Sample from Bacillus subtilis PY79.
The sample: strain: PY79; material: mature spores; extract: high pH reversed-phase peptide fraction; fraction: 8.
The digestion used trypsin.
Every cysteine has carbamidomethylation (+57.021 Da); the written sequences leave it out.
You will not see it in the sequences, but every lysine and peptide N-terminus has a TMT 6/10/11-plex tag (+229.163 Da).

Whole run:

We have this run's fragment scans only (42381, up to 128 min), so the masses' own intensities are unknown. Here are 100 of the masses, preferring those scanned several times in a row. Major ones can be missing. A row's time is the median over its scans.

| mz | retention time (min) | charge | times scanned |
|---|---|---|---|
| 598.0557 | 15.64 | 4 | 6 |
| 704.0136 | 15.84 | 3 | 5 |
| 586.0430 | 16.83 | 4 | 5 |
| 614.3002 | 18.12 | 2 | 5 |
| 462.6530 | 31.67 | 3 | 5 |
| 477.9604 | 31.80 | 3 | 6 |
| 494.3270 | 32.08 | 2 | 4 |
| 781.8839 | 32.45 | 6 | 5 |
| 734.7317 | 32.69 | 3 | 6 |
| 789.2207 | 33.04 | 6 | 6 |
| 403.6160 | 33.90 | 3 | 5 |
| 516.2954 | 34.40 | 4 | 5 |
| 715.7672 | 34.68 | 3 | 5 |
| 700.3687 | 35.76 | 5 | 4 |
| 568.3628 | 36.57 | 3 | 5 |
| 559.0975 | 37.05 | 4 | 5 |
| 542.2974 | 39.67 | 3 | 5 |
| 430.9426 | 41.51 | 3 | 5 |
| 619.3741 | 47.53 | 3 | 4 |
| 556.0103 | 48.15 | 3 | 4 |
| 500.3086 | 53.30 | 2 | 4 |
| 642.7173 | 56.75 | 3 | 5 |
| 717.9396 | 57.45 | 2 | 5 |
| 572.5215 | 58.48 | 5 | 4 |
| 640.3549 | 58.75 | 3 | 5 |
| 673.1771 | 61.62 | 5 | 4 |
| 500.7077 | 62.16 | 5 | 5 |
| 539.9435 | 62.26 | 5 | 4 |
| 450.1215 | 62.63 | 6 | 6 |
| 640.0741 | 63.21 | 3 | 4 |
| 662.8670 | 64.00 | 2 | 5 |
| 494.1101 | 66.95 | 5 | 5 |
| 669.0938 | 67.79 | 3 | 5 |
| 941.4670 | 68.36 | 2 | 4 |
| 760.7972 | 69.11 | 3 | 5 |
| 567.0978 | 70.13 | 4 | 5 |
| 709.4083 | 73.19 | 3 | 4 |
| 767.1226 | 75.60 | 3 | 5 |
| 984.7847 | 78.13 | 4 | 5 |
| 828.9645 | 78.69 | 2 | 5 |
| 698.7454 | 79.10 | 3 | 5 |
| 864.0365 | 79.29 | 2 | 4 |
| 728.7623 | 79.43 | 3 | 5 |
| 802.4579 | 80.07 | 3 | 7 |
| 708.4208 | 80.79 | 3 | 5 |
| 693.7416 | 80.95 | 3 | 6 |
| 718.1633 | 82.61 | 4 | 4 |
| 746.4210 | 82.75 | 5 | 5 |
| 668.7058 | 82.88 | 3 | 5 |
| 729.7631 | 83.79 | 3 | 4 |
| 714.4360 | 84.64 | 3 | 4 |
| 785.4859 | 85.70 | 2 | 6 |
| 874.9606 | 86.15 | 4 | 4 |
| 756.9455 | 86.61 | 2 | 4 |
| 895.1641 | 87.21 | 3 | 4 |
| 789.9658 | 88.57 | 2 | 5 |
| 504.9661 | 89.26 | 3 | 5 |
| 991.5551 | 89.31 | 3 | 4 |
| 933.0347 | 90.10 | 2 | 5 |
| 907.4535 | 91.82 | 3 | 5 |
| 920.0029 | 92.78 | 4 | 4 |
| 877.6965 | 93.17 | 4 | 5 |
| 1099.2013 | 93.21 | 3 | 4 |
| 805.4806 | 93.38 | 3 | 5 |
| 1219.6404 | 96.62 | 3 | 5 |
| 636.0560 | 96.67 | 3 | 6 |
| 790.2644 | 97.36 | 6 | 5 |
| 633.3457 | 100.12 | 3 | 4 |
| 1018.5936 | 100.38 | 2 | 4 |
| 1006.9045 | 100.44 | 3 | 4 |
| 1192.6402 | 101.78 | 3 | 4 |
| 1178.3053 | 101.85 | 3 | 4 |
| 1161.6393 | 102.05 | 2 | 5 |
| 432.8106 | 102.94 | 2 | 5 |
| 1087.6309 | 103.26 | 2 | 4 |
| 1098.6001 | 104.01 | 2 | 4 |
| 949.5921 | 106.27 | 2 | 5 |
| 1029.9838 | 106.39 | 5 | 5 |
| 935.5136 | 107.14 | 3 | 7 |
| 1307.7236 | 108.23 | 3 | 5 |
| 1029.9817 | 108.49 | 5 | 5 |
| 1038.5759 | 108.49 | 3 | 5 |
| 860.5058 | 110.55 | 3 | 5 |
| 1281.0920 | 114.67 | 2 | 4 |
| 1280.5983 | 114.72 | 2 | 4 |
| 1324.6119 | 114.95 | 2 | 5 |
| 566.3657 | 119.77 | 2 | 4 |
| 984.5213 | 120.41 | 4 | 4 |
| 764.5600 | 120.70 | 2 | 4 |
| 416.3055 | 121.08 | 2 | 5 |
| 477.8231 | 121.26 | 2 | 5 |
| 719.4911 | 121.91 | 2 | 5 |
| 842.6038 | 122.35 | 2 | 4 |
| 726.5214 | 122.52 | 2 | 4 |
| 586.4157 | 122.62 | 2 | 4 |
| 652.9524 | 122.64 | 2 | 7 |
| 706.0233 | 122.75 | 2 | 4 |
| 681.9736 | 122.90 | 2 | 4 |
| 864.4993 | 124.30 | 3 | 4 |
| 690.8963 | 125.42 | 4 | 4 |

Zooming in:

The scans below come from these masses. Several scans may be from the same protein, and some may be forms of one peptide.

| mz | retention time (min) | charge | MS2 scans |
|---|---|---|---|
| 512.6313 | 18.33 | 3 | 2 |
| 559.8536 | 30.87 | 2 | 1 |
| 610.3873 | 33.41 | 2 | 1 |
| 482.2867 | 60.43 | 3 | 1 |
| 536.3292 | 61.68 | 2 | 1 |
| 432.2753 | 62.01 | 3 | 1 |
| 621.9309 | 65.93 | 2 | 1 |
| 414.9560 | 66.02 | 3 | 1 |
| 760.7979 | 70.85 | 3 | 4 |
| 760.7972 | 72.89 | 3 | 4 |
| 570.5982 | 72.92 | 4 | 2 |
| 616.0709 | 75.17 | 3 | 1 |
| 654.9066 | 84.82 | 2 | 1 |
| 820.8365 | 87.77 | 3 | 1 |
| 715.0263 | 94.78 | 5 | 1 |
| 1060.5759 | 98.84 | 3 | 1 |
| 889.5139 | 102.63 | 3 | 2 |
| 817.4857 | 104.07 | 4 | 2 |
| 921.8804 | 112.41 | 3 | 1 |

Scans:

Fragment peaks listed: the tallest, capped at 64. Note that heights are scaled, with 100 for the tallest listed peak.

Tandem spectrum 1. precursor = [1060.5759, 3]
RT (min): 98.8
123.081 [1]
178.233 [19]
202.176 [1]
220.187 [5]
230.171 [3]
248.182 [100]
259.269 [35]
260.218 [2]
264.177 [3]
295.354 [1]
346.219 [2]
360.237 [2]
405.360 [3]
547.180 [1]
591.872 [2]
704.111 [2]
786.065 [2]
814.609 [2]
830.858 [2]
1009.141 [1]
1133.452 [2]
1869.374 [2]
Top candidate: no reliable match

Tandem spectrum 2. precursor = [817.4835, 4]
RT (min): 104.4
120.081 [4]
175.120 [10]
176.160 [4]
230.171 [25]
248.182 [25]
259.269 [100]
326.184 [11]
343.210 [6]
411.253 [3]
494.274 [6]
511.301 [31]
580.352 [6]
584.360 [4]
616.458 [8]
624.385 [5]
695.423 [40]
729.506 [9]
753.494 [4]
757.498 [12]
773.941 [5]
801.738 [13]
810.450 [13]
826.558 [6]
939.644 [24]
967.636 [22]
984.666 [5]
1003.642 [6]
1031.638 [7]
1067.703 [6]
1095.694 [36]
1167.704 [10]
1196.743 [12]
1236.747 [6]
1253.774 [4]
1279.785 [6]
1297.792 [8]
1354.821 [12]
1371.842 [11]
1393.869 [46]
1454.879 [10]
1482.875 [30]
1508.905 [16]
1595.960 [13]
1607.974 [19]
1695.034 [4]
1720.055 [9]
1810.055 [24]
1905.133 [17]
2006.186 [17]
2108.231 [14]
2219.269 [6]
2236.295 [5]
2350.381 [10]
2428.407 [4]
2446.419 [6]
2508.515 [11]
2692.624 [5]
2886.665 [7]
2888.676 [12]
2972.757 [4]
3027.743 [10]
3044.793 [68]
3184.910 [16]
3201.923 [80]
Top candidate: M[Oxidation]KSPIQTTGQLVDLIKDAIPAPAR, 99%
Protein: Ribosomal RNA small subunit methyltransferase H (rsmH, Q07876)
Labelled peaks:
120.081 [4] (?)
175.120 [10] (y1)
176.160 [4] (?)
230.171 [25] (cleaved tag)
248.182 [25] (?)
259.269 [100] (?)
326.184 [11] (y3-NH3)
343.210 [6] (y3)
411.253 [3] (b3++)
494.274 [6] (y5-NH3)
511.301 [31] (y5)
580.352 [6] (b6++)
584.360 [4] (y9++)
616.458 [8] (?)
624.385 [5] (y6)
695.423 [40] (y7)
729.506 [9] (?)
753.494 [4] (?)
757.498 [12] (b3-CH4SO)
773.941 [5] (b10++)
801.738 [13] (?)
810.450 [13] (y8)
826.558 [6] (?)
939.644 [24] (?)
967.636 [22] (b5-CH4SO)
984.666 [5] (?)
1003.642 [6] (a5)
1031.638 [7] (b5)
1067.703 [6] (?)
1095.694 [36] (b6-CH4SO)
1167.704 [10] (y9)
1196.743 [12] (b7-CH4SO)
1236.747 [6] (?)
1253.774 [4] (?)
1279.785 [6] (?)
1297.792 [8] (b8-CH4SO)
1354.821 [12] (b9-CH4SO)
1371.842 [11] (?)
1393.869 [46] (y11)
1454.879 [10] (?)
1482.875 [30] (b10-CH4SO)
1508.905 [16] (y12)
1595.960 [13] (b11-CH4SO)
1607.974 [19] (y13)
1695.034 [4] (b12-CH4SO)
1720.055 [9] (?)
1810.055 [24] (b13-CH4SO)
1905.133 [17] (?)
2006.186 [17] (?)
2108.231 [14] (y18)
2219.269 [6] (y19-NH3)
2236.295 [5] (y19)
2350.381 [10] (?)
2428.407 [4] (y21-H2O)
2446.419 [6] (y21)
2508.515 [11] (b17-CH4SO)
2692.624 [5] (b19-CH4SO)
2886.665 [7] (?)
2888.676 [12] (?)
2972.757 [4] (?)
3027.743 [10] (?)
3044.793 [68] (?)
3184.910 [16] (?)
3201.923 [80] (?)

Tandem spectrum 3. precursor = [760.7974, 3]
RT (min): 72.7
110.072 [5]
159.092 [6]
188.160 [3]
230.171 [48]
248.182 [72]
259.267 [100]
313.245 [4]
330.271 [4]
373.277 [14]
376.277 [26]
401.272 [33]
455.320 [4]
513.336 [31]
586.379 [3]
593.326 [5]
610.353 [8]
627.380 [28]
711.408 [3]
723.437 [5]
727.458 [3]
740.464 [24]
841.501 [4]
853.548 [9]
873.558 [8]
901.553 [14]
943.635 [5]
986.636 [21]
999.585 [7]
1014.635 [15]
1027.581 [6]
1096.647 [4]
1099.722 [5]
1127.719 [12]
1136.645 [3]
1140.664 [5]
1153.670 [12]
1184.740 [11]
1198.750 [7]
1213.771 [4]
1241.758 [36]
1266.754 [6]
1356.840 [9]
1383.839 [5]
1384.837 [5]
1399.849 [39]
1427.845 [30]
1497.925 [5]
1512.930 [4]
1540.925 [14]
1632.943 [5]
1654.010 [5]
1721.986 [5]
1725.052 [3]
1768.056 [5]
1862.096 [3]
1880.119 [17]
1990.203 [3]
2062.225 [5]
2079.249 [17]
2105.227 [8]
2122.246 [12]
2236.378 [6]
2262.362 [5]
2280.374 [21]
Top candidate: LAEAKQQLPNIHTK with an M+2 precursor, 20%; else TSLNEVRKIVSSMK with an M+1 precursor, 10%; else LAEAKQ[Deamidated]QLPNIHTK with an M+1 precursor, 5%
Protein: Uncharacterized oxidoreductase DltE (dltE, P39577), if the peptide is right
Labelled peaks, taking the likeliest candidate:
110.072 [5] (imm H)
159.092 [6] (?)
188.160 [3] (?)
230.171 [48] (cleaved tag)
248.182 [72] (?)
259.267 [100] (?)
313.245 [4] (?)
330.271 [4] (?)
373.277 [14] (?)
376.277 [26] (y1)
401.272 [33] (?)
455.320 [4] (?)
513.336 [31] (?)
586.379 [3] (?)
593.326 [5] (?)
610.353 [8] (?)
627.380 [28] (?)
711.408 [3] (?)
723.437 [5] (?)
727.458 [3] (y4)
740.464 [24] (?)
841.501 [4] (y5)
853.548 [9] (?)
873.558 [8] (?)
901.553 [14] (b12++)
943.635 [5] (?)
986.636 [21] (?)
999.585 [7] (?)
1014.635 [15] (?)
1027.581 [6] (?)
1096.647 [4] (?)
1099.722 [5] (?)
1127.719 [12] (?)
1136.645 [3] (?)
1140.664 [5] (?)
1153.670 [12] (?)
1184.740 [11] (?)
1198.750 [7] (?)
1213.771 [4] (?)
1241.758 [36] (?)
1266.754 [6] (?)
1356.840 [9] (?)
1383.839 [5] (?)
1384.837 [5] (?)
1399.849 [39] (?)
1427.845 [30] (?)
1497.925 [5] (?)
1512.930 [4] (?)
1540.925 [14] (?)
1632.943 [5] (?)
1654.010 [5] (?)
1721.986 [5] (?)
1725.052 [3] (?)
1768.056 [5] (?)
1862.096 [3] (?)
1880.119 [17] (?)
1990.203 [3] (?)
2062.225 [5] (?)
2079.249 [17] (?)
2105.227 [8] (?)
2122.246 [12] (?)
2236.378 [6] (?)
2262.362 [5] (?)
2280.374 [21] (?)

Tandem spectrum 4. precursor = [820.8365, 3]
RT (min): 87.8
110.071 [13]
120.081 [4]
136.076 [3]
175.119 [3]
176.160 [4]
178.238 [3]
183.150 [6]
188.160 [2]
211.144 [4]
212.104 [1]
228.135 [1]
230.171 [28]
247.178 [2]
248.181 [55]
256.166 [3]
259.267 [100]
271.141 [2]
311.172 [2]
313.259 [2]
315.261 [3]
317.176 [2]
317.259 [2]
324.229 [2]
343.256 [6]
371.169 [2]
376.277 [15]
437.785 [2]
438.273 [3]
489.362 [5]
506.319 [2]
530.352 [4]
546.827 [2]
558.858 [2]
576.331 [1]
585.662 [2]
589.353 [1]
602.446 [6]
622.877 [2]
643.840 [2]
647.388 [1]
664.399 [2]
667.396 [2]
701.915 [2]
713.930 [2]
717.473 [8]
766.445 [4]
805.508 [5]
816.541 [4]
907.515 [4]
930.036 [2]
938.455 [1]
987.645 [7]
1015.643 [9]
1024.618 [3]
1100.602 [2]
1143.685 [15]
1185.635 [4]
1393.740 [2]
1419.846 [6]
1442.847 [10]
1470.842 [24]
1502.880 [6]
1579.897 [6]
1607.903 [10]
Top candidate: MKSPIQTTGQLVDLIK with an M+1 precursor, 95%
Protein: Ribosomal RNA small subunit methyltransferase H (rsmH, Q07876)
Labelled peaks:
110.071 [13] (?)
120.081 [4] (?)
136.076 [3] (?)
175.119 [3] (?)
176.160 [4] (?)
178.238 [3] (?)
183.150 [6] (?)
188.160 [2] (?)
211.144 [4] (?)
212.104 [1] (?)
228.135 [1] (?)
230.171 [28] (cleaved tag)
247.178 [2] (?)
248.181 [55] (?)
256.166 [3] (?)
259.267 [100] (?)
271.141 [2] (?)
311.172 [2] (?)
313.259 [2] (?)
315.261 [3] (?)
317.176 [2] (?)
317.259 [2] (?)
324.229 [2] (?)
343.256 [6] (?)
371.169 [2] (?)
376.277 [15] (y1)
437.785 [2] (?)
438.273 [3] (?)
489.362 [5] (y2)
506.319 [2] (?)
530.352 [4] (?)
546.827 [2] (?)
558.858 [2] (?)
576.331 [1] (?)
585.662 [2] (?)
589.353 [1] (?)
602.446 [6] (y3)
622.877 [2] (b7++)
643.840 [2] (?)
647.388 [1] (?)
664.399 [2] (b8-H2O++)
667.396 [2] (?)
701.915 [2] (b9++)
713.930 [2] (y11-H2O++)
717.473 [8] (y4)
766.445 [4] (?)
805.508 [5] (b3)
816.541 [4] (y5)
907.515 [4] (?)
930.036 [2] (?)
938.455 [1] (?)
987.645 [7] (a5)
1015.643 [9] (b5)
1024.618 [3] (?)
1100.602 [2] (?)
1143.685 [15] (?)
1185.635 [4] (?)
1393.740 [2] (?)
1419.846 [6] (?)
1442.847 [10] (?)
1470.842 [24] (?)
1502.880 [6] (?)
1579.897 [6] (?)
1607.903 [10] (?)

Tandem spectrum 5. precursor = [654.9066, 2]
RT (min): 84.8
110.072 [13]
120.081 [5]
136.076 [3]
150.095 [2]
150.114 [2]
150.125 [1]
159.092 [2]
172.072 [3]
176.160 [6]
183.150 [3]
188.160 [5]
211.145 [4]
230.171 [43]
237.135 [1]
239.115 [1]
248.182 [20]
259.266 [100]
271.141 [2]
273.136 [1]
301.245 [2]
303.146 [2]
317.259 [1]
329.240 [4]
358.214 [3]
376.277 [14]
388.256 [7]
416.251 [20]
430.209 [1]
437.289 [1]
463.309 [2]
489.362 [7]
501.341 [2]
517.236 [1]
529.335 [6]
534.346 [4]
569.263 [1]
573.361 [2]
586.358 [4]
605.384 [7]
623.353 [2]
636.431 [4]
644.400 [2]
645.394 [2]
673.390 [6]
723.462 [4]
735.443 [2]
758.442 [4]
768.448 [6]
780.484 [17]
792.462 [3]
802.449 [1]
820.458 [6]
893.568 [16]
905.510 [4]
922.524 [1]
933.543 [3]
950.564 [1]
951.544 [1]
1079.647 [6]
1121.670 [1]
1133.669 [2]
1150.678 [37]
Top candidate: WIGSFLK, 99%
Protein: 1-acyl-sn-glycerol-3-phosphate acyltransferase (plsC, O07584)
Labelled peaks:
110.072 [13] (?)
120.081 [5] (imm F)
136.076 [3] (?)
150.095 [2] (?)
150.114 [2] (?)
150.125 [1] (?)
159.092 [2] (imm W)
172.072 [3] (?)
176.160 [6] (?)
183.150 [3] (?)
188.160 [5] (?)
211.145 [4] (?)
230.171 [43] (cleaved tag)
237.135 [1] (?)
239.115 [1] (?)
248.182 [20] (?)
259.266 [100] (?)
271.141 [2] (?)
273.136 [1] (?)
301.245 [2] (?)
303.146 [2] (?)
317.259 [1] (?)
329.240 [4] (?)
358.214 [3] (?)
376.277 [14] (y1)
388.256 [7] (a1)
416.251 [20] (b1)
430.209 [1] (?)
437.289 [1] (?)
463.309 [2] (?)
489.362 [7] (y2)
501.341 [2] (a2)
517.236 [1] (?)
529.335 [6] (b2)
534.346 [4] (?)
569.263 [1] (?)
573.361 [2] (?)
586.358 [4] (b3)
605.384 [7] (?)
623.353 [2] (?)
636.431 [4] (y3)
644.400 [2] (?)
645.394 [2] (a4)
673.390 [6] (b4)
723.462 [4] (y4)
735.443 [2] (?)
758.442 [4] (?)
768.448 [6] (?)
780.484 [17] (y5)
792.462 [3] (a5)
802.449 [1] (b5-H2O)
820.458 [6] (b5)
893.568 [16] (y6)
905.510 [4] (?)
922.524 [1] (?)
933.543 [3] (b6)
950.564 [1] (?)
951.544 [1] (?)
1079.647 [6] (?)
1121.670 [1] (?)
1133.669 [2] (?)
1150.678 [37] (?)

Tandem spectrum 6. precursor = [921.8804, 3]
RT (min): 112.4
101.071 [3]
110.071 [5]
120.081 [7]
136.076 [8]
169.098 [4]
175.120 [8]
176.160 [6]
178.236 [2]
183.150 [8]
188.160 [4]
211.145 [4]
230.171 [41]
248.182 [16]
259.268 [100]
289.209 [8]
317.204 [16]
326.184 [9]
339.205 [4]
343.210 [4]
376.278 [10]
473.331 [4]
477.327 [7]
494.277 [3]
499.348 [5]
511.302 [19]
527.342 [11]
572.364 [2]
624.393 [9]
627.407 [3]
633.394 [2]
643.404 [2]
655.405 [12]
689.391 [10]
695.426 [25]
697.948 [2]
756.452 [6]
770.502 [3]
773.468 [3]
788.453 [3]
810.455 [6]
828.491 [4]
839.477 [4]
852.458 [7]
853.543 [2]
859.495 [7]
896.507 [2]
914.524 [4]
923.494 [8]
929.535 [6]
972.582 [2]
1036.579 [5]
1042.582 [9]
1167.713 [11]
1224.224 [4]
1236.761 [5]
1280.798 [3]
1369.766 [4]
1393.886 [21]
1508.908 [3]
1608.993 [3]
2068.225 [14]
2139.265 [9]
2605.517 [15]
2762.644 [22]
Top candidate: SPIQTTGQLVDLIKDAIPAPAR with an M+1 precursor, 99%
Protein: Ribosomal RNA small subunit methyltransferase H (rsmH, Q07876)
Labelled peaks:
101.071 [3] (imm Q)
110.071 [5] (?)
120.081 [7] (?)
136.076 [8] (?)
169.098 [4] (?)
175.120 [8] (y1)
176.160 [6] (?)
178.236 [2] (?)
183.150 [8] (?)
188.160 [4] (?)
211.145 [4] (?)
230.171 [41] (cleaved tag)
248.182 [16] (?)
259.268 [100] (?)
289.209 [8] (a1)
317.204 [16] (b1)
326.184 [9] (y3-NH3)
339.205 [4] (internal PIQ)
343.210 [4] (y3)
376.278 [10] (?)
473.331 [4] (?)
477.327 [7] (?)
494.277 [3] (y5-NH3)
499.348 [5] (a3)
511.302 [19] (y5)
527.342 [11] (b3)
572.364 [2] (?)
624.393 [9] (y6)
627.407 [3] (a4)
633.394 [2] (?)
643.404 [2] (?)
655.405 [12] (b4)
689.391 [10] (?)
695.426 [25] (y7)
697.948 [2] (?)
756.452 [6] (b5)
770.502 [3] (?)
773.468 [3] (?)
788.453 [3] (?)
810.455 [6] (y8)
828.491 [4] (?)
839.477 [4] (?)
852.458 [7] (?)
853.543 [2] (?)
859.495 [7] (?)
896.507 [2] (b7-H2O)
914.524 [4] (b7)
923.494 [8] (?)
929.535 [6] (?)
972.582 [2] (?)
1036.579 [5] (?)
1042.582 [9] (b8)
1167.713 [11] (y9)
1224.224 [4] (?)
1236.761 [5] (?)
1280.798 [3] (y10)
1369.766 [4] (b11)
1393.886 [21] (y11)
1508.908 [3] (y12)
1608.993 [3] (?)
2068.225 [14] (b15)
2139.265 [9] (b16)
2605.517 [15] (?)
2762.644 [22] (p)

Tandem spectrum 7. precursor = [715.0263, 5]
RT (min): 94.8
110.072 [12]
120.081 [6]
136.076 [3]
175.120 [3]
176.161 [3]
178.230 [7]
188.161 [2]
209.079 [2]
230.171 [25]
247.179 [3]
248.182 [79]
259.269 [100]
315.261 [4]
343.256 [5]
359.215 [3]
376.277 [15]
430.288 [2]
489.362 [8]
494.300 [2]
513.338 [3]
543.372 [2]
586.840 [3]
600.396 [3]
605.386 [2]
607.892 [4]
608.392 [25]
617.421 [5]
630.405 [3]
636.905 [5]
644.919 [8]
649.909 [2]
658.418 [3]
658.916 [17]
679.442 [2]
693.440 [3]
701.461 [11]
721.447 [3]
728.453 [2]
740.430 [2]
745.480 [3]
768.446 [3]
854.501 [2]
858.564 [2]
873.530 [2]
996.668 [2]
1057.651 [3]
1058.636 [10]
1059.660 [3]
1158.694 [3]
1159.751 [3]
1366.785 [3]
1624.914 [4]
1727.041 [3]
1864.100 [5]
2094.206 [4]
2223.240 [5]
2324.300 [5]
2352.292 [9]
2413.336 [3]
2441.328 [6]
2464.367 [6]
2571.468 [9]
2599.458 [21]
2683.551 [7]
Top candidate: unknown

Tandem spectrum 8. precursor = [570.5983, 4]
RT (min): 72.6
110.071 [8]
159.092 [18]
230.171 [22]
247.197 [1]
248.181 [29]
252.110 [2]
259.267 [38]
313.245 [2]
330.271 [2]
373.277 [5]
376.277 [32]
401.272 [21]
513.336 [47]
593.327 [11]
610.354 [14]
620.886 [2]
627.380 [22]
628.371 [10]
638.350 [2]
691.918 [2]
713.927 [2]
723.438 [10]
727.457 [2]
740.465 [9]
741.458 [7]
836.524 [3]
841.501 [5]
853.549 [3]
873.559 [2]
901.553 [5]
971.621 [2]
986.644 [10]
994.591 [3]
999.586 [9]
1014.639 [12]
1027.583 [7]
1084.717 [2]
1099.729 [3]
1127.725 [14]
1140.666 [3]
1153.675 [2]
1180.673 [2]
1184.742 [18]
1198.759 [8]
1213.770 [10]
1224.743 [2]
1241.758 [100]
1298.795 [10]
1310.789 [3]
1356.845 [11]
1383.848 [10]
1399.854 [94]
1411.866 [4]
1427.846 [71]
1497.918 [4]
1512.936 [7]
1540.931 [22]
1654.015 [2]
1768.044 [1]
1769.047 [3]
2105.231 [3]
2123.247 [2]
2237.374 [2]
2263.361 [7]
Top candidate: LAEAKQQ[Deamidated]LPNIHTK, 35%; else M[Oxidation]KPSTNRMLTRIK, 5%
Protein: Uncharacterized oxidoreductase DltE (dltE, P39577), if the peptide is right
Labelled peaks, taking the likeliest candidate:
110.071 [8] (imm H)
159.092 [18] (?)
230.171 [22] (?)
247.197 [1] (?)
248.181 [29] (?)
252.110 [2] (?)
259.267 [38] (?)
313.245 [2] (?)
330.271 [2] (?)
373.277 [5] (?)
376.277 [32] (y1)
401.272 [21] (?)
513.336 [47] (?)
593.327 [11] (?)
610.354 [14] (?)
620.886 [2] (?)
627.380 [22] (?)
628.371 [10] (?)
638.350 [2] (?)
691.918 [2] (?)
713.927 [2] (?)
723.438 [10] (?)
727.457 [2] (y4)
740.465 [9] (?)
741.458 [7] (?)
836.524 [3] (?)
841.501 [5] (y5)
853.549 [3] (?)
873.559 [2] (?)
901.553 [5] (?)
971.621 [2] (b5)
986.644 [10] (?)
994.591 [3] (?)
999.586 [9] (?)
1014.639 [12] (?)
1027.583 [7] (?)
1084.717 [2] (?)
1099.729 [3] (?)
1127.725 [14] (?)
1140.666 [3] (?)
1153.675 [2] (?)
1180.673 [2] (y8)
1184.742 [18] (?)
1198.759 [8] (?)
1213.770 [10] (?)
1224.743 [2] (?)
1241.758 [100] (?)
1298.795 [10] (?)
1310.789 [3] (?)
1356.845 [11] (?)
1383.848 [10] (?)
1399.854 [94] (?)
1411.866 [4] (?)
1427.846 [71] (?)
1497.918 [4] (?)
1512.936 [7] (?)
1540.931 [22] (?)
1654.015 [2] (?)
1768.044 [1] (?)
1769.047 [3] (?)
2105.231 [3] (?)
2123.247 [2] (?)
2237.374 [2] (?)
2263.361 [7] (?)

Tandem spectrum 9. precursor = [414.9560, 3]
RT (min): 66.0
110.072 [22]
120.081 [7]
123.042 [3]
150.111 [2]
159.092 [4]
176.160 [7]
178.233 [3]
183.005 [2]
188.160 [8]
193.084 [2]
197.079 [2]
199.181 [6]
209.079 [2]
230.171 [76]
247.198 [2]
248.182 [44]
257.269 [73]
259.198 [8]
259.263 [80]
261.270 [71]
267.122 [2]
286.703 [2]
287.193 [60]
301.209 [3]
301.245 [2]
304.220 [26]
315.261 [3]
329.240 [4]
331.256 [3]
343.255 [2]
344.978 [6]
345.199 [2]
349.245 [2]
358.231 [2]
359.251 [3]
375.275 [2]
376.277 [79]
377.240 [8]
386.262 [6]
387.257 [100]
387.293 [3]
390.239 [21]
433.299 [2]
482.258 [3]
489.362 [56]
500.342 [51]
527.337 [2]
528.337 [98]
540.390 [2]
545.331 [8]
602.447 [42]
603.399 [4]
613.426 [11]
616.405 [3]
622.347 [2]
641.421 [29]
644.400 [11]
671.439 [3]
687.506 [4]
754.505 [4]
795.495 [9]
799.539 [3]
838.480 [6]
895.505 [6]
Top candidate: GQLILIK, 90%
Protein: Ribosomal RNA small subunit methyltransferase H (rsmH, Q07876)
Labelled peaks:
110.072 [22] (?)
120.081 [7] (?)
123.042 [3] (?)
150.111 [2] (?)
159.092 [4] (?)
176.160 [7] (?)
178.233 [3] (?)
183.005 [2] (?)
188.160 [8] (?)
193.084 [2] (?)
197.079 [2] (?)
199.181 [6] (?)
209.079 [2] (?)
230.171 [76] (cleaved tag)
247.198 [2] (?)
248.182 [44] (?)
257.269 [73] (?)
259.198 [8] (a1)
259.263 [80] (?)
261.270 [71] (?)
267.122 [2] (?)
286.703 [2] (?)
287.193 [60] (b1)
301.209 [3] (?)
301.245 [2] (?)
304.220 [26] (?)
315.261 [3] (?)
329.240 [4] (?)
331.256 [3] (?)
343.255 [2] (?)
344.978 [6] (?)
345.199 [2] (?)
349.245 [2] (?)
358.231 [2] (?)
359.251 [3] (y1-NH3)
375.275 [2] (?)
376.277 [79] (y1)
377.240 [8] (?)
386.262 [6] (?)
387.257 [100] (a2)
387.293 [3] (?)
390.239 [21] (?)
433.299 [2] (?)
482.258 [3] (?)
489.362 [56] (y2)
500.342 [51] (a3)
527.337 [2] (?)
528.337 [98] (b3)
540.390 [2] (?)
545.331 [8] (?)
602.447 [42] (y3)
603.399 [4] (?)
613.426 [11] (a4)
616.405 [3] (?)
622.347 [2] (?)
641.421 [29] (b4)
644.400 [11] (?)
671.439 [3] (?)
687.506 [4] (?)
754.505 [4] (b5)
795.495 [9] (?)
799.539 [3] (?)
838.480 [6] (?)
895.505 [6] (?)

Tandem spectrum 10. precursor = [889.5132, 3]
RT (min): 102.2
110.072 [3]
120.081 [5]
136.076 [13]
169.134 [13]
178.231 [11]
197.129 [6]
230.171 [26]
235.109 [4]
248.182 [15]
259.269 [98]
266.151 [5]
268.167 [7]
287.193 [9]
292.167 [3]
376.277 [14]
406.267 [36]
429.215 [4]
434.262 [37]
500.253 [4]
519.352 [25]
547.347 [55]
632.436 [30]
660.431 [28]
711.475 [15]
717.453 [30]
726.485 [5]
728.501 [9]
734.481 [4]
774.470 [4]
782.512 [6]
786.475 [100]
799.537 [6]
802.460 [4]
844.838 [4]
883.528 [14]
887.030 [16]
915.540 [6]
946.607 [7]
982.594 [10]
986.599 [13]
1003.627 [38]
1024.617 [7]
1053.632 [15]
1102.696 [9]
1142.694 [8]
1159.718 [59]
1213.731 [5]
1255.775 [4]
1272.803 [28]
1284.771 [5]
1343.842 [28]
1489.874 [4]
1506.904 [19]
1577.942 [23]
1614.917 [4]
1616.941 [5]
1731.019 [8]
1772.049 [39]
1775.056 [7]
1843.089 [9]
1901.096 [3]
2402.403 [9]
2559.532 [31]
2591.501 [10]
Top candidate: AIPHLKEAEESARN[Deamidated]LGNK with an M+1 precursor, 25%; else AIPHLKEAEESARNLGNK with an M+2 precursor, 25%; else LARGM[Oxidation]TYKNAAAGLNLGGGK, 15%
Protein: Rap40 (rap40, Q45445), if the peptide is right
Labelled peaks, taking the likeliest candidate:
110.072 [3] (imm H)
120.081 [5] (?)
136.076 [13] (?)
169.134 [13] (?)
178.231 [11] (?)
197.129 [6] (?)
230.171 [26] (cleaved tag)
235.109 [4] (?)
248.182 [15] (?)
259.269 [98] (?)
266.151 [5] (?)
268.167 [7] (?)
287.193 [9] (?)
292.167 [3] (?)
376.277 [14] (y1)
406.267 [36] (?)
429.215 [4] (?)
434.262 [37] (?)
500.253 [4] (?)
519.352 [25] (?)
547.347 [55] (y3)
632.436 [30] (?)
660.431 [28] (y4)
711.475 [15] (?)
717.453 [30] (?)
726.485 [5] (?)
728.501 [9] (?)
734.481 [4] (?)
774.470 [4] (?)
782.512 [6] (?)
786.475 [100] (?)
799.537 [6] (?)
802.460 [4] (?)
844.838 [4] (?)
883.528 [14] (?)
887.030 [16] (?)
915.540 [6] (?)
946.607 [7] (?)
982.594 [10] (?)
986.599 [13] (?)
1003.627 [38] (?)
1024.617 [7] (?)
1053.632 [15] (?)
1102.696 [9] (?)
1142.694 [8] (?)
1159.718 [59] (?)
1213.731 [5] (?)
1255.775 [4] (?)
1272.803 [28] (?)
1284.771 [5] (?)
1343.842 [28] (?)
1489.874 [4] (?)
1506.904 [19] (?)
1577.942 [23] (?)
1614.917 [4] (?)
1616.941 [5] (?)
1731.019 [8] (?)
1772.049 [39] (?)
1775.056 [7] (?)
1843.089 [9] (?)
1901.096 [3] (?)
2402.403 [9] (?)
2559.532 [31] (?)
2591.501 [10] (?)

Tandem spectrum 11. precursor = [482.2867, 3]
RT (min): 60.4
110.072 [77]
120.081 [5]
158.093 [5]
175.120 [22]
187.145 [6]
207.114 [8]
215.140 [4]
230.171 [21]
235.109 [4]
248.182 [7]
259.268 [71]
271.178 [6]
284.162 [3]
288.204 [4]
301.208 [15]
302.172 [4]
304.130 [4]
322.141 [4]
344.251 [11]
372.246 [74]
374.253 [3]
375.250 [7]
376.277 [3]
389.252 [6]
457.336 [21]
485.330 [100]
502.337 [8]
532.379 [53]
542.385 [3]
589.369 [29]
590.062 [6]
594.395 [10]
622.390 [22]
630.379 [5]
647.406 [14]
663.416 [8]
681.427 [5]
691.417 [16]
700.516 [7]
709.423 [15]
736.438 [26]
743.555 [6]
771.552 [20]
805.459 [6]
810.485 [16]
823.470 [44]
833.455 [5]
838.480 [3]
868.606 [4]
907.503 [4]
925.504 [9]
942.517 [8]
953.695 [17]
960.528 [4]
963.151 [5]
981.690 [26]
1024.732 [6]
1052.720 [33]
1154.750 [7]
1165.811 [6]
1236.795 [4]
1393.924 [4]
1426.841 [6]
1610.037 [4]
Top candidate: AALHSFSLTLR, 99%
Protein: Uncharacterized oxidoreductase DltE (dltE, P39577)
Labelled peaks:
110.072 [77] (imm H)
120.081 [5] (imm F)
158.093 [5] (y1-NH3)
175.120 [22] (y1)
187.145 [6] (internal LT-CO)
207.114 [8] (internal SF-CO)
215.140 [4] (internal LT)
230.171 [21] (cleaved tag)
235.109 [4] (internal SF)
248.182 [7] (?)
259.268 [71] (?)
271.178 [6] (y2-NH3)
284.162 [3] (internal SLT-H2O)
288.204 [4] (y2)
301.208 [15] (b1)
302.172 [4] (internal SLT)
304.130 [4] (internal SFS-H2O)
322.141 [4] (internal SFS)
344.251 [11] (a2)
372.246 [74] (b2)
374.253 [3] (?)
375.250 [7] (?)
376.277 [3] (?)
389.252 [6] (y3)
457.336 [21] (a3)
485.330 [100] (b3)
502.337 [8] (y4)
532.379 [53] (?)
542.385 [3] (?)
589.369 [29] (y5)
590.062 [6] (?)
594.395 [10] (a4)
622.390 [22] (b4)
630.379 [5] (?)
647.406 [14] (?)
663.416 [8] (?)
681.427 [5] (a5)
691.417 [16] (b5-H2O)
700.516 [7] (?)
709.423 [15] (b5)
736.438 [26] (y6)
743.555 [6] (?)
771.552 [20] (?)
805.459 [6] (y7-H2O)
810.485 [16] (?)
823.470 [44] (y7)
833.455 [5] (?)
838.480 [3] (b6-H2O)
868.606 [4] (?)
907.503 [4] (?)
925.504 [9] (b7-H2O)
942.517 [8] (y8-H2O)
953.695 [17] (?)
960.528 [4] (y8)
963.151 [5] (?)
981.690 [26] (?)
1024.732 [6] (?)
1052.720 [33] (?)
1154.750 [7] (?)
1165.811 [6] (?)
1236.795 [4] (?)
1393.924 [4] (?)
1426.841 [6] (?)
1610.037 [4] (?)

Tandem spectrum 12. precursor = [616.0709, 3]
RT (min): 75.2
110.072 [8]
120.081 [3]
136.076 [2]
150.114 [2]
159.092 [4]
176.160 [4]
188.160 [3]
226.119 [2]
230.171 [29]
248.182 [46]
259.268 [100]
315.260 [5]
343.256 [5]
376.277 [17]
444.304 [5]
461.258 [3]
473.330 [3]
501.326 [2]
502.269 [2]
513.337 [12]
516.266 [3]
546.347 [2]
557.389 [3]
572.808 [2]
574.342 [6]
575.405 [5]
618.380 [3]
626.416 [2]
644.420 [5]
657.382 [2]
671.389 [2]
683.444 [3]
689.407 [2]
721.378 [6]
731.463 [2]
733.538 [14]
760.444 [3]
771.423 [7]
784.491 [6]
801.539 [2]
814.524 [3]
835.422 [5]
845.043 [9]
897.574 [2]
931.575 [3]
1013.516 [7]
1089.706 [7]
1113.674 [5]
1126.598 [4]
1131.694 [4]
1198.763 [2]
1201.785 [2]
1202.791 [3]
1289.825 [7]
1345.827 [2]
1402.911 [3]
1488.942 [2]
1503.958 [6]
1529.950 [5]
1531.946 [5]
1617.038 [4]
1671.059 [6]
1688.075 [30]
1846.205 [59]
Top candidate: LTISLGALDKK, 99%
Protein: Sporulation kinase D (kinD, O31671)
Labelled peaks:
110.072 [8] (?)
120.081 [3] (?)
136.076 [2] (?)
150.114 [2] (?)
159.092 [4] (?)
176.160 [4] (?)
188.160 [3] (?)
226.119 [2] (?)
230.171 [29] (cleaved tag)
248.182 [46] (?)
259.268 [100] (?)
315.260 [5] (a1)
343.256 [5] (b1)
376.277 [17] (y1)
444.304 [5] (b2)
461.258 [3] (?)
473.330 [3] (?)
501.326 [2] (?)
502.269 [2] (?)
513.337 [12] (?)
516.266 [3] (?)
546.347 [2] (?)
557.389 [3] (b3)
572.808 [2] (?)
574.342 [6] (?)
575.405 [5] (?)
618.380 [3] (?)
626.416 [2] (b4-H2O)
644.420 [5] (b4)
657.382 [2] (?)
671.389 [2] (?)
683.444 [3] (?)
689.407 [2] (?)
721.378 [6] (?)
731.463 [2] (?)
733.538 [14] (y2)
760.444 [3] (?)
771.423 [7] (?)
784.491 [6] (?)
801.539 [2] (?)
814.524 [3] (b6)
835.422 [5] (?)
845.043 [9] (?)
897.574 [2] (?)
931.575 [3] (?)
1013.516 [7] (?)
1089.706 [7] (y6)
1113.674 [5] (b9)
1126.598 [4] (?)
1131.694 [4] (?)
1198.763 [2] (?)
1201.785 [2] (?)
1202.791 [3] (y7)
1289.825 [7] (y8)
1345.827 [2] (?)
1402.911 [3] (y9)
1488.942 [2] (?)
1503.958 [6] (y10)
1529.950 [5] (?)
1531.946 [5] (?)
1617.038 [4] (?)
1671.059 [6] (?)
1688.075 [30] (?)
1846.205 [59] (p)

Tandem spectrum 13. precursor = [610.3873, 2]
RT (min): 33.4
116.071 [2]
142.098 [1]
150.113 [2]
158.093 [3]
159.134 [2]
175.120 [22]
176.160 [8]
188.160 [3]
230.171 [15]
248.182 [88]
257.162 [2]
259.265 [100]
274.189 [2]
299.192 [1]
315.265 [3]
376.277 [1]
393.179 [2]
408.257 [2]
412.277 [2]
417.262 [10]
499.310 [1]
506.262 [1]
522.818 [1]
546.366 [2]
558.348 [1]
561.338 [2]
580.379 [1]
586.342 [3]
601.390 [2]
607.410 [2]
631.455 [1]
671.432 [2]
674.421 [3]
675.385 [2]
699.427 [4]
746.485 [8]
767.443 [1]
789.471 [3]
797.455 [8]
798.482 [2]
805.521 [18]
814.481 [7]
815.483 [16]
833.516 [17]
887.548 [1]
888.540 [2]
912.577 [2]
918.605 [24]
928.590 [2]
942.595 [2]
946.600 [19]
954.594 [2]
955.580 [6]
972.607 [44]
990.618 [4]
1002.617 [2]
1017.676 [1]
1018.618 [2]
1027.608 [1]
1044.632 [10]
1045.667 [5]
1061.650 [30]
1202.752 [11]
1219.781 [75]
Top candidate: no peptide assigned

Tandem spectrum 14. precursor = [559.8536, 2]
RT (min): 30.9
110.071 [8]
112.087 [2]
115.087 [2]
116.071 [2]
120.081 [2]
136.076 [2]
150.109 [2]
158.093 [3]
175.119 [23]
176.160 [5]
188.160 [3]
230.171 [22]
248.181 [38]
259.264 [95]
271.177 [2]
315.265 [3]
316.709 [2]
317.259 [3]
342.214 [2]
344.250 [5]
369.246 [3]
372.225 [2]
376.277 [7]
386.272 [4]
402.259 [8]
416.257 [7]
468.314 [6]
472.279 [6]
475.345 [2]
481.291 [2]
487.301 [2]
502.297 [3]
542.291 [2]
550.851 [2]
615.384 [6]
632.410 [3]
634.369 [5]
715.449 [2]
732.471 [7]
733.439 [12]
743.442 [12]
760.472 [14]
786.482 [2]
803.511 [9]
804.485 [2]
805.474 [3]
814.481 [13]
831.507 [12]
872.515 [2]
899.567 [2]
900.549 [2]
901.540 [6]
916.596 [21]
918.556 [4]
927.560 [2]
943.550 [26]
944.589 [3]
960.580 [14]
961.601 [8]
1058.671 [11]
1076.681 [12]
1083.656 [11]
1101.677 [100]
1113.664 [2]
Top candidate: RVFQAIR, 99%
Protein: Ribosomal RNA small subunit methyltransferase H (rsmH, Q07876)
Labelled peaks:
110.071 [8] (?)
112.087 [2] (imm R-NH3)
115.087 [2] (?)
116.071 [2] (?)
120.081 [2] (imm F)
136.076 [2] (?)
150.109 [2] (?)
158.093 [3] (y1-NH3)
175.119 [23] (y1)
176.160 [5] (?)
188.160 [3] (?)
230.171 [22] (cleaved tag)
248.181 [38] (?)
259.264 [95] (?)
271.177 [2] (y2-NH3)
315.265 [3] (?)
316.709 [2] (?)
317.259 [3] (?)
342.214 [2] (y3-NH3)
344.250 [5] (?)
369.246 [3] (?)
372.225 [2] (b4-NH3++)
376.277 [7] (?)
386.272 [4] (b1)
402.259 [8] (?)
416.257 [7] (b5++)
468.314 [6] (b2-NH3)
472.279 [6] (?)
475.345 [2] (?)
481.291 [2] (?)
487.301 [2] (y4)
502.297 [3] (?)
542.291 [2] (?)
550.851 [2] (p-H2O++)
615.384 [6] (b3-NH3)
632.410 [3] (b3)
634.369 [5] (y5)
715.449 [2] (?)
732.471 [7] (a4)
733.439 [12] (y6)
743.442 [12] (b4-NH3)
760.472 [14] (b4)
786.482 [2] (?)
803.511 [9] (a5)
804.485 [2] (?)
805.474 [3] (?)
814.481 [13] (b5-NH3)
831.507 [12] (b5)
872.515 [2] (?)
899.567 [2] (?)
900.549 [2] (?)
901.540 [6] (?)
916.596 [21] (a6)
918.556 [4] (?)
927.560 [2] (b6-NH3)
943.550 [26] (?)
944.589 [3] (b6)
960.580 [14] (?)
961.601 [8] (?)
1058.671 [11] (?)
1076.681 [12] (?)
1083.656 [11] (?)
1101.677 [100] (?)
1113.664 [2] (?)

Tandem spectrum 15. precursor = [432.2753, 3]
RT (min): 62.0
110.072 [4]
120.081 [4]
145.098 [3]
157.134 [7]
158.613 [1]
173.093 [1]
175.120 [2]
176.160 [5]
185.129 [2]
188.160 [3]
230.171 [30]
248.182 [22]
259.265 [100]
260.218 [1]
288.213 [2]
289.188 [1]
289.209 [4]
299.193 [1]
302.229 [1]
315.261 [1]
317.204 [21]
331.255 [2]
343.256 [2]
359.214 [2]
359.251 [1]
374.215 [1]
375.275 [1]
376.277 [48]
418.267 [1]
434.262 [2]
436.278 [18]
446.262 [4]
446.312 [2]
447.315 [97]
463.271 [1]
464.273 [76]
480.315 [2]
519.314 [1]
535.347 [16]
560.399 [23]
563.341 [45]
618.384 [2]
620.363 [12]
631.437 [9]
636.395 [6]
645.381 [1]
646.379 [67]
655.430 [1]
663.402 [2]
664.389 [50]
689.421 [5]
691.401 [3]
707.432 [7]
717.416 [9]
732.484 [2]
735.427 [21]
Top candidate: SFVTALAK, 99%
Protein: Putative sugar lactone lactonase YvrE (yvrE, O34940)
Labelled peaks:
110.072 [4] (?)
120.081 [4] (imm F)
145.098 [3] (internal TA-CO)
157.134 [7] (internal AL-CO)
158.613 [1] (?)
173.093 [1] (internal TA)
175.120 [2] (?)
176.160 [5] (?)
185.129 [2] (internal AL)
188.160 [3] (?)
230.171 [30] (cleaved tag)
248.182 [22] (?)
259.265 [100] (?)
260.218 [1] (?)
288.213 [2] (?)
289.188 [1] (?)
289.209 [4] (a1)
299.193 [1] (?)
302.229 [1] (?)
315.261 [1] (?)
317.204 [21] (b1)
331.255 [2] (?)
343.256 [2] (?)
359.214 [2] (?)
359.251 [1] (y1-NH3)
374.215 [1] (?)
375.275 [1] (?)
376.277 [48] (y1)
418.267 [1] (?)
434.262 [2] (?)
436.278 [18] (a2)
446.262 [4] (b2-H2O)
446.312 [2] (?)
447.315 [97] (y2)
463.271 [1] (?)
464.273 [76] (b2)
480.315 [2] (?)
519.314 [1] (?)
535.347 [16] (a3)
560.399 [23] (y3)
563.341 [45] (b3)
618.384 [2] (?)
620.363 [12] (?)
631.437 [9] (y4)
636.395 [6] (a4)
645.381 [1] (?)
646.379 [67] (b4-H2O)
655.430 [1] (?)
663.402 [2] (?)
664.389 [50] (b4)
689.421 [5] (?)
691.401 [3] (?)
707.432 [7] (a5)
717.416 [9] (b5-H2O)
732.484 [2] (y5)
735.427 [21] (b5)

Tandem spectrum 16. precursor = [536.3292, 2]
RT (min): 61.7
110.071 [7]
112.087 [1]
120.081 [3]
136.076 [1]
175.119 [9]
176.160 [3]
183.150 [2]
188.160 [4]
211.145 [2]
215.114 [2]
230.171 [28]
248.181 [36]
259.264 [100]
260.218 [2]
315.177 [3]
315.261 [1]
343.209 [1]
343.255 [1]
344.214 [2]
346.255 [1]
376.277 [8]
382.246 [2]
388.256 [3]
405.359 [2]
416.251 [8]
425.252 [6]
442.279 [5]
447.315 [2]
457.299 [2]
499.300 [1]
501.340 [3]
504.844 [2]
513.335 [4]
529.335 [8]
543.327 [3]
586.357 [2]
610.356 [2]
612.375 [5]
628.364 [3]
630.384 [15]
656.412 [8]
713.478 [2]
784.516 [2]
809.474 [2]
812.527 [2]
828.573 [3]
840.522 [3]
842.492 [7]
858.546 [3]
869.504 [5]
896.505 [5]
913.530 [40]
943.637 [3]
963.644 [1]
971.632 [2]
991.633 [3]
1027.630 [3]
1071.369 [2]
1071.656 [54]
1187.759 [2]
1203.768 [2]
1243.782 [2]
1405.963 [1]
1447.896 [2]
Top candidate: WITPLGR, 99%
Protein: Uncharacterized oxidoreductase YxbG (yxbG, P46331)
Labelled peaks:
110.071 [7] (?)
112.087 [1] (imm R-NH3)
120.081 [3] (?)
136.076 [1] (?)
175.119 [9] (y1)
176.160 [3] (?)
183.150 [2] (?)
188.160 [4] (?)
211.145 [2] (?)
215.114 [2] (y2-NH3)
230.171 [28] (cleaved tag)
248.181 [36] (?)
259.264 [100] (?)
260.218 [2] (?)
315.177 [3] (?)
315.261 [1] (?)
343.209 [1] (?)
343.255 [1] (?)
344.214 [2] (?)
346.255 [1] (?)
376.277 [8] (?)
382.246 [2] (?)
388.256 [3] (a1)
405.359 [2] (?)
416.251 [8] (b1)
425.252 [6] (y4-NH3)
442.279 [5] (y4)
447.315 [2] (?)
457.299 [2] (?)
499.300 [1] (?)
501.340 [3] (a2)
504.844 [2] (?)
513.335 [4] (?)
529.335 [8] (b2)
543.327 [3] (y5)
586.357 [2] (?)
610.356 [2] (?)
612.375 [5] (b3-H2O)
628.364 [3] (?)
630.384 [15] (b3)
656.412 [8] (y6)
713.478 [2] (?)
784.516 [2] (?)
809.474 [2] (?)
812.527 [2] (a5)
828.573 [3] (?)
840.522 [3] (b5)
842.492 [7] (?)
858.546 [3] (?)
869.504 [5] (?)
896.505 [5] (?)
913.530 [40] (?)
943.637 [3] (?)
963.644 [1] (?)
971.632 [2] (?)
991.633 [3] (?)
1027.630 [3] (?)
1071.369 [2] (?)
1071.656 [54] (p)
1187.759 [2] (?)
1203.768 [2] (?)
1243.782 [2] (?)
1405.963 [1] (?)
1447.896 [2] (?)

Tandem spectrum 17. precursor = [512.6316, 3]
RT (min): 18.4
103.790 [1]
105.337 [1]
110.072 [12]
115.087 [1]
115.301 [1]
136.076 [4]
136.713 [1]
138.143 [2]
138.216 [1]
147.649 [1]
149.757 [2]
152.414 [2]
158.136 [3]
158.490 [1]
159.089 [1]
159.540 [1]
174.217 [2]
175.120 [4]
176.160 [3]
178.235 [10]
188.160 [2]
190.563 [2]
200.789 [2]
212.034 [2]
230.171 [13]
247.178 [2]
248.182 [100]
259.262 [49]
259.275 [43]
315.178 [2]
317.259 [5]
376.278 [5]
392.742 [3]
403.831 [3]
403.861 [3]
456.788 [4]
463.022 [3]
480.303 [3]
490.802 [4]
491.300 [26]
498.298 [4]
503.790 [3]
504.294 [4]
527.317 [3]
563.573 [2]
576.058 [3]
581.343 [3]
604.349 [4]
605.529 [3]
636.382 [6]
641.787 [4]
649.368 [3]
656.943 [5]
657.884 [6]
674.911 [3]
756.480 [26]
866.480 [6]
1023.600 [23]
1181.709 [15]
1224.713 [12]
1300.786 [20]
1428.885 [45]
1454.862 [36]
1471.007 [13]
Top candidate: none found

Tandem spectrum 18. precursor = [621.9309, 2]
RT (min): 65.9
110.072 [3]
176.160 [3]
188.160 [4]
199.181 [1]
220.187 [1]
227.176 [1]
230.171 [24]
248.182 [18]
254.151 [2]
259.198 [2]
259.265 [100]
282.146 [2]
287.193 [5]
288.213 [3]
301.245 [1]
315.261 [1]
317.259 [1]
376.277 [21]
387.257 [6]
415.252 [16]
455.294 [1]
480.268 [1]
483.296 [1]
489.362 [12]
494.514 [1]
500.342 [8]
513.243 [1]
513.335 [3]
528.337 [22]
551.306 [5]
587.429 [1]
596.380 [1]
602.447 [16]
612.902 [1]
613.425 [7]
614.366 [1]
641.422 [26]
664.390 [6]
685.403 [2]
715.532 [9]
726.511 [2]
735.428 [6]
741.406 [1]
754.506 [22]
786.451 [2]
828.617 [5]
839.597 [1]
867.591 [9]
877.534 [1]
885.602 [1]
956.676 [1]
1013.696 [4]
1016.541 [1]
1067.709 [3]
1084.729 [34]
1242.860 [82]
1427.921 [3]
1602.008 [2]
Same neutral mass as scan 9, in a different charge state and at about the same time. Recurring here: scan 9's b1, b3, b4, b5, y1, y2 and y3.
Top candidate: GQLILIK, 99%
Protein: Ribosomal RNA small subunit methyltransferase H (rsmH, Q07876)
Labelled peaks:
110.072 [3] (?)
176.160 [3] (?)
188.160 [4] (?)
199.181 [1] (?)
220.187 [1] (?)
227.176 [1] (?)
230.171 [24] (cleaved tag)
248.182 [18] (?)
254.151 [2] (?)
259.198 [2] (a1)
259.265 [100] (?)
282.146 [2] (?)
287.193 [5] (b1)
288.213 [3] (?)
301.245 [1] (?)
315.261 [1] (?)
317.259 [1] (?)
376.277 [21] (y1)
387.257 [6] (a2)
415.252 [16] (b2)
455.294 [1] (?)
480.268 [1] (?)
483.296 [1] (?)
489.362 [12] (y2)
494.514 [1] (?)
500.342 [8] (a3)
513.243 [1] (?)
513.335 [3] (?)
528.337 [22] (b3)
551.306 [5] (?)
587.429 [1] (?)
596.380 [1] (?)
602.447 [16] (y3)
612.902 [1] (?)
613.425 [7] (p-NH3++)
614.366 [1] (?)
641.422 [26] (b4)
664.390 [6] (?)
685.403 [2] (?)
715.532 [9] (y4)
726.511 [2] (a5)
735.428 [6] (?)
741.406 [1] (?)
754.506 [22] (b5)
786.451 [2] (?)
828.617 [5] (y5)
839.597 [1] (a6)
867.591 [9] (b6)
877.534 [1] (?)
885.602 [1] (?)
956.676 [1] (y6)
1013.696 [4] (?)
1016.541 [1] (?)
1067.709 [3] (?)
1084.729 [34] (?)
1242.860 [82] (p)
1427.921 [3] (?)
1602.008 [2] (?)

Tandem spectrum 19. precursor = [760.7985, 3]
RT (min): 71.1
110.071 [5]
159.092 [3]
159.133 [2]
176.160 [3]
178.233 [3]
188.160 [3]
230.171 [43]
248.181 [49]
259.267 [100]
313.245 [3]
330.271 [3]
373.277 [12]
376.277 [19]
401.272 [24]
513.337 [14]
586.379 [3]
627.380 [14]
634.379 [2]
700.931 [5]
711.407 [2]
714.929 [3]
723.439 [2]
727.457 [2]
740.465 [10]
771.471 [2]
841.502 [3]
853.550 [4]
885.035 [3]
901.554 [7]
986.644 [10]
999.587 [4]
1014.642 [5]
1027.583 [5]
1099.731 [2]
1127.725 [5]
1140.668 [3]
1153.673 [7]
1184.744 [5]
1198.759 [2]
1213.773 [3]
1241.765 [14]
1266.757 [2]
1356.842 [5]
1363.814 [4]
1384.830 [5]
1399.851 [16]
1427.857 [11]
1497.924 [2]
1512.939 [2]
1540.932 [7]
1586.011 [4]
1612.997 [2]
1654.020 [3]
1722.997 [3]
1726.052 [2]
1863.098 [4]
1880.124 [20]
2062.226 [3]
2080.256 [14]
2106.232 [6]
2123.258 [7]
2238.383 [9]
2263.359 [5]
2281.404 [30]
Top candidate: LAEAKQQLPNIHTK with an M+2 precursor, 30%
Protein: Uncharacterized oxidoreductase DltE (dltE, P39577), if the peptide is right
Labelled peaks:
110.071 [5] (imm H)
159.092 [3] (?)
159.133 [2] (?)
176.160 [3] (?)
178.233 [3] (?)
188.160 [3] (?)
230.171 [43] (cleaved tag)
248.181 [49] (?)
259.267 [100] (?)
313.245 [3] (?)
330.271 [3] (?)
373.277 [12] (?)
376.277 [19] (y1)
401.272 [24] (?)
513.337 [14] (?)
586.379 [3] (?)
627.380 [14] (?)
634.379 [2] (?)
700.931 [5] (?)
711.407 [2] (?)
714.929 [3] (?)
723.439 [2] (?)
727.457 [2] (y4)
740.465 [10] (?)
771.471 [2] (?)
841.502 [3] (y5)
853.550 [4] (?)
885.035 [3] (?)
901.554 [7] (b12++)
986.644 [10] (?)
999.587 [4] (?)
1014.642 [5] (?)
1027.583 [5] (?)
1099.731 [2] (?)
1127.725 [5] (?)
1140.668 [3] (?)
1153.673 [7] (?)
1184.744 [5] (?)
1198.759 [2] (?)
1213.773 [3] (?)
1241.765 [14] (?)
1266.757 [2] (?)
1356.842 [5] (?)
1363.814 [4] (?)
1384.830 [5] (?)
1399.851 [16] (?)
1427.857 [11] (?)
1497.924 [2] (?)
1512.939 [2] (?)
1540.932 [7] (?)
1586.011 [4] (?)
1612.997 [2] (?)
1654.020 [3] (?)
1722.997 [3] (?)
1726.052 [2] (?)
1863.098 [4] (?)
1880.124 [20] (?)
2062.226 [3] (?)
2080.256 [14] (?)
2106.232 [6] (?)
2123.258 [7] (?)
2238.383 [9] (?)
2263.359 [5] (?)
2281.404 [30] (?)

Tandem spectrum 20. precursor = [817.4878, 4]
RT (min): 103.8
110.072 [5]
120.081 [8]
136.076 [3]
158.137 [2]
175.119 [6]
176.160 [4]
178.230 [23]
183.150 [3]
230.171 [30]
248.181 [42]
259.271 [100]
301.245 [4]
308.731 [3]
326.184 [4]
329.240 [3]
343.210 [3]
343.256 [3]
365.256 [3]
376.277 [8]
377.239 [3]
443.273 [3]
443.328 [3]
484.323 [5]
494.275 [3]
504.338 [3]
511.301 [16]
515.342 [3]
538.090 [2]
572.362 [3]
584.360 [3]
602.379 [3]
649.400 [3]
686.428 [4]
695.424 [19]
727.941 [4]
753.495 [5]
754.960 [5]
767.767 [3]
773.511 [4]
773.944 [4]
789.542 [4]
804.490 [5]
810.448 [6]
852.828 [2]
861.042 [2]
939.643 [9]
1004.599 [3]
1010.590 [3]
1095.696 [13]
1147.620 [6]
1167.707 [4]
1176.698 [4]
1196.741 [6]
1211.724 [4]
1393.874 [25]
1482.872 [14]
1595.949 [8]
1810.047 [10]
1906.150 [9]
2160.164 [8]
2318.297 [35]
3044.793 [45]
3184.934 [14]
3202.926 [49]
The same precursor as scan 2. The peaks in common include scan 2's y1, y3, y5, y7, y8, y9, y9++ and y11.
Top candidate: M[Oxidation]KSPIQTTGQLVDLIKDAIPAPAR, 90%
Protein: Ribosomal RNA small subunit methyltransferase H (rsmH, Q07876)
Labelled peaks:
110.072 [5] (?)
120.081 [8] (?)
136.076 [3] (?)
158.137 [2] (?)
175.119 [6] (y1)
176.160 [4] (?)
178.230 [23] (?)
183.150 [3] (?)
230.171 [30] (cleaved tag)
248.181 [42] (?)
259.271 [100] (?)
301.245 [4] (?)
308.731 [3] (?)
326.184 [4] (y3-NH3)
329.240 [3] (?)
343.210 [3] (y3)
343.256 [3] (?)
365.256 [3] (?)
376.277 [8] (?)
377.239 [3] (?)
443.273 [3] (?)
443.328 [3] (?)
484.323 [5] (?)
494.275 [3] (y5-NH3)
504.338 [3] (?)
511.301 [16] (y5)
515.342 [3] (?)
538.090 [2] (?)
572.362 [3] (?)
584.360 [3] (y9++)
602.379 [3] (?)
649.400 [3] (?)
686.428 [4] (?)
695.424 [19] (y7)
727.941 [4] (?)
753.495 [5] (?)
754.960 [5] (y12++)
767.767 [3] (?)
773.511 [4] (?)
773.944 [4] (b10++)
789.542 [4] (?)
804.490 [5] (y13++)
810.448 [6] (y8)
852.828 [2] (?)
861.042 [2] (y14++)
939.643 [9] (?)
1004.599 [3] (?)
1010.590 [3] (?)
1095.696 [13] (b6-CH4SO)
1147.620 [6] (?)
1167.707 [4] (y9)
1176.698 [4] (?)
1196.741 [6] (b7-CH4SO)
1211.724 [4] (?)
1393.874 [25] (y11)
1482.872 [14] (b10-CH4SO)
1595.949 [8] (?)
1810.047 [10] (b13-CH4SO)
1906.150 [9] (y16)
2160.164 [8] (?)
2318.297 [35] (?)
3044.793 [45] (?)
3184.934 [14] (?)
3202.926 [49] (?)

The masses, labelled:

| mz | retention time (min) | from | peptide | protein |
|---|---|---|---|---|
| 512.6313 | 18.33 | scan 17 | unknown | - |
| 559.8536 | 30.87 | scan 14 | RVFQAIR | rsmH |
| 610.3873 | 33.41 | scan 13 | unknown | - |
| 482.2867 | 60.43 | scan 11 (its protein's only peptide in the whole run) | AALHSFSLTLR | dltE (rests on one peptide) |
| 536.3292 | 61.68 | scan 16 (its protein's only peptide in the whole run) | WITPLGR | yxbG (rests on one peptide) |
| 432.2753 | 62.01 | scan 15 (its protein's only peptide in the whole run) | SFVTALAK | yvrE (rests on one peptide) |
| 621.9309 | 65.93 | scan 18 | GQLILIK | rsmH |
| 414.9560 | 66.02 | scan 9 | GQLILIK | rsmH |
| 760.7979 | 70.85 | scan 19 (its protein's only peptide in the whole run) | LAEAKQQLPNIHTK with an M+2 precursor (only a guess) | dltE, if the peptide is right (rests on one peptide) |
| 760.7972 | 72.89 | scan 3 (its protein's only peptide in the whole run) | LAEAKQQLPNIHTK with an M+2 precursor (only a guess) | dltE, if the peptide is right (rests on one peptide) |
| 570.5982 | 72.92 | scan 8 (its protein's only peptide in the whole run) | LAEAKQQ[Deamidated]LPNIHTK (only a guess) | dltE, if the peptide is right (rests on one peptide) |
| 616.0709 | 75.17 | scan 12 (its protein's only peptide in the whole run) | LTISLGALDKK | kinD (rests on one peptide) |
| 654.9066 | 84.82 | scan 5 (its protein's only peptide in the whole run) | WIGSFLK | plsC (rests on one peptide) |
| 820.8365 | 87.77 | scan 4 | MKSPIQTTGQLVDLIK with an M+1 precursor | rsmH |
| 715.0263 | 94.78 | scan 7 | unknown | - |
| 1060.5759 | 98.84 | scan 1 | unknown | - |
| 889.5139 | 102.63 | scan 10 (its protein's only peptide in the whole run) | AIPHLKEAEESARN[Deamidated]LGNK with an M+1 precursor (only a guess) | rap40, if the peptide is right (rests on one peptide) |
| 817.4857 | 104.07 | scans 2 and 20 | M[Oxidation]KSPIQTTGQLVDLIKDAIPAPAR | rsmH |
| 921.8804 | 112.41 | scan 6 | SPIQTTGQLVDLIKDAIPAPAR with an M+1 precursor | rsmH |

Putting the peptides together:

- Scans 2, 4, 6, 9, 14, 18 and 20: 5 peptides of Ribosomal RNA small subunit methyltransferase H (rsmH, Q07876). These scans cover residues 70-76, 172-195 and 204-210 of its 311 residues.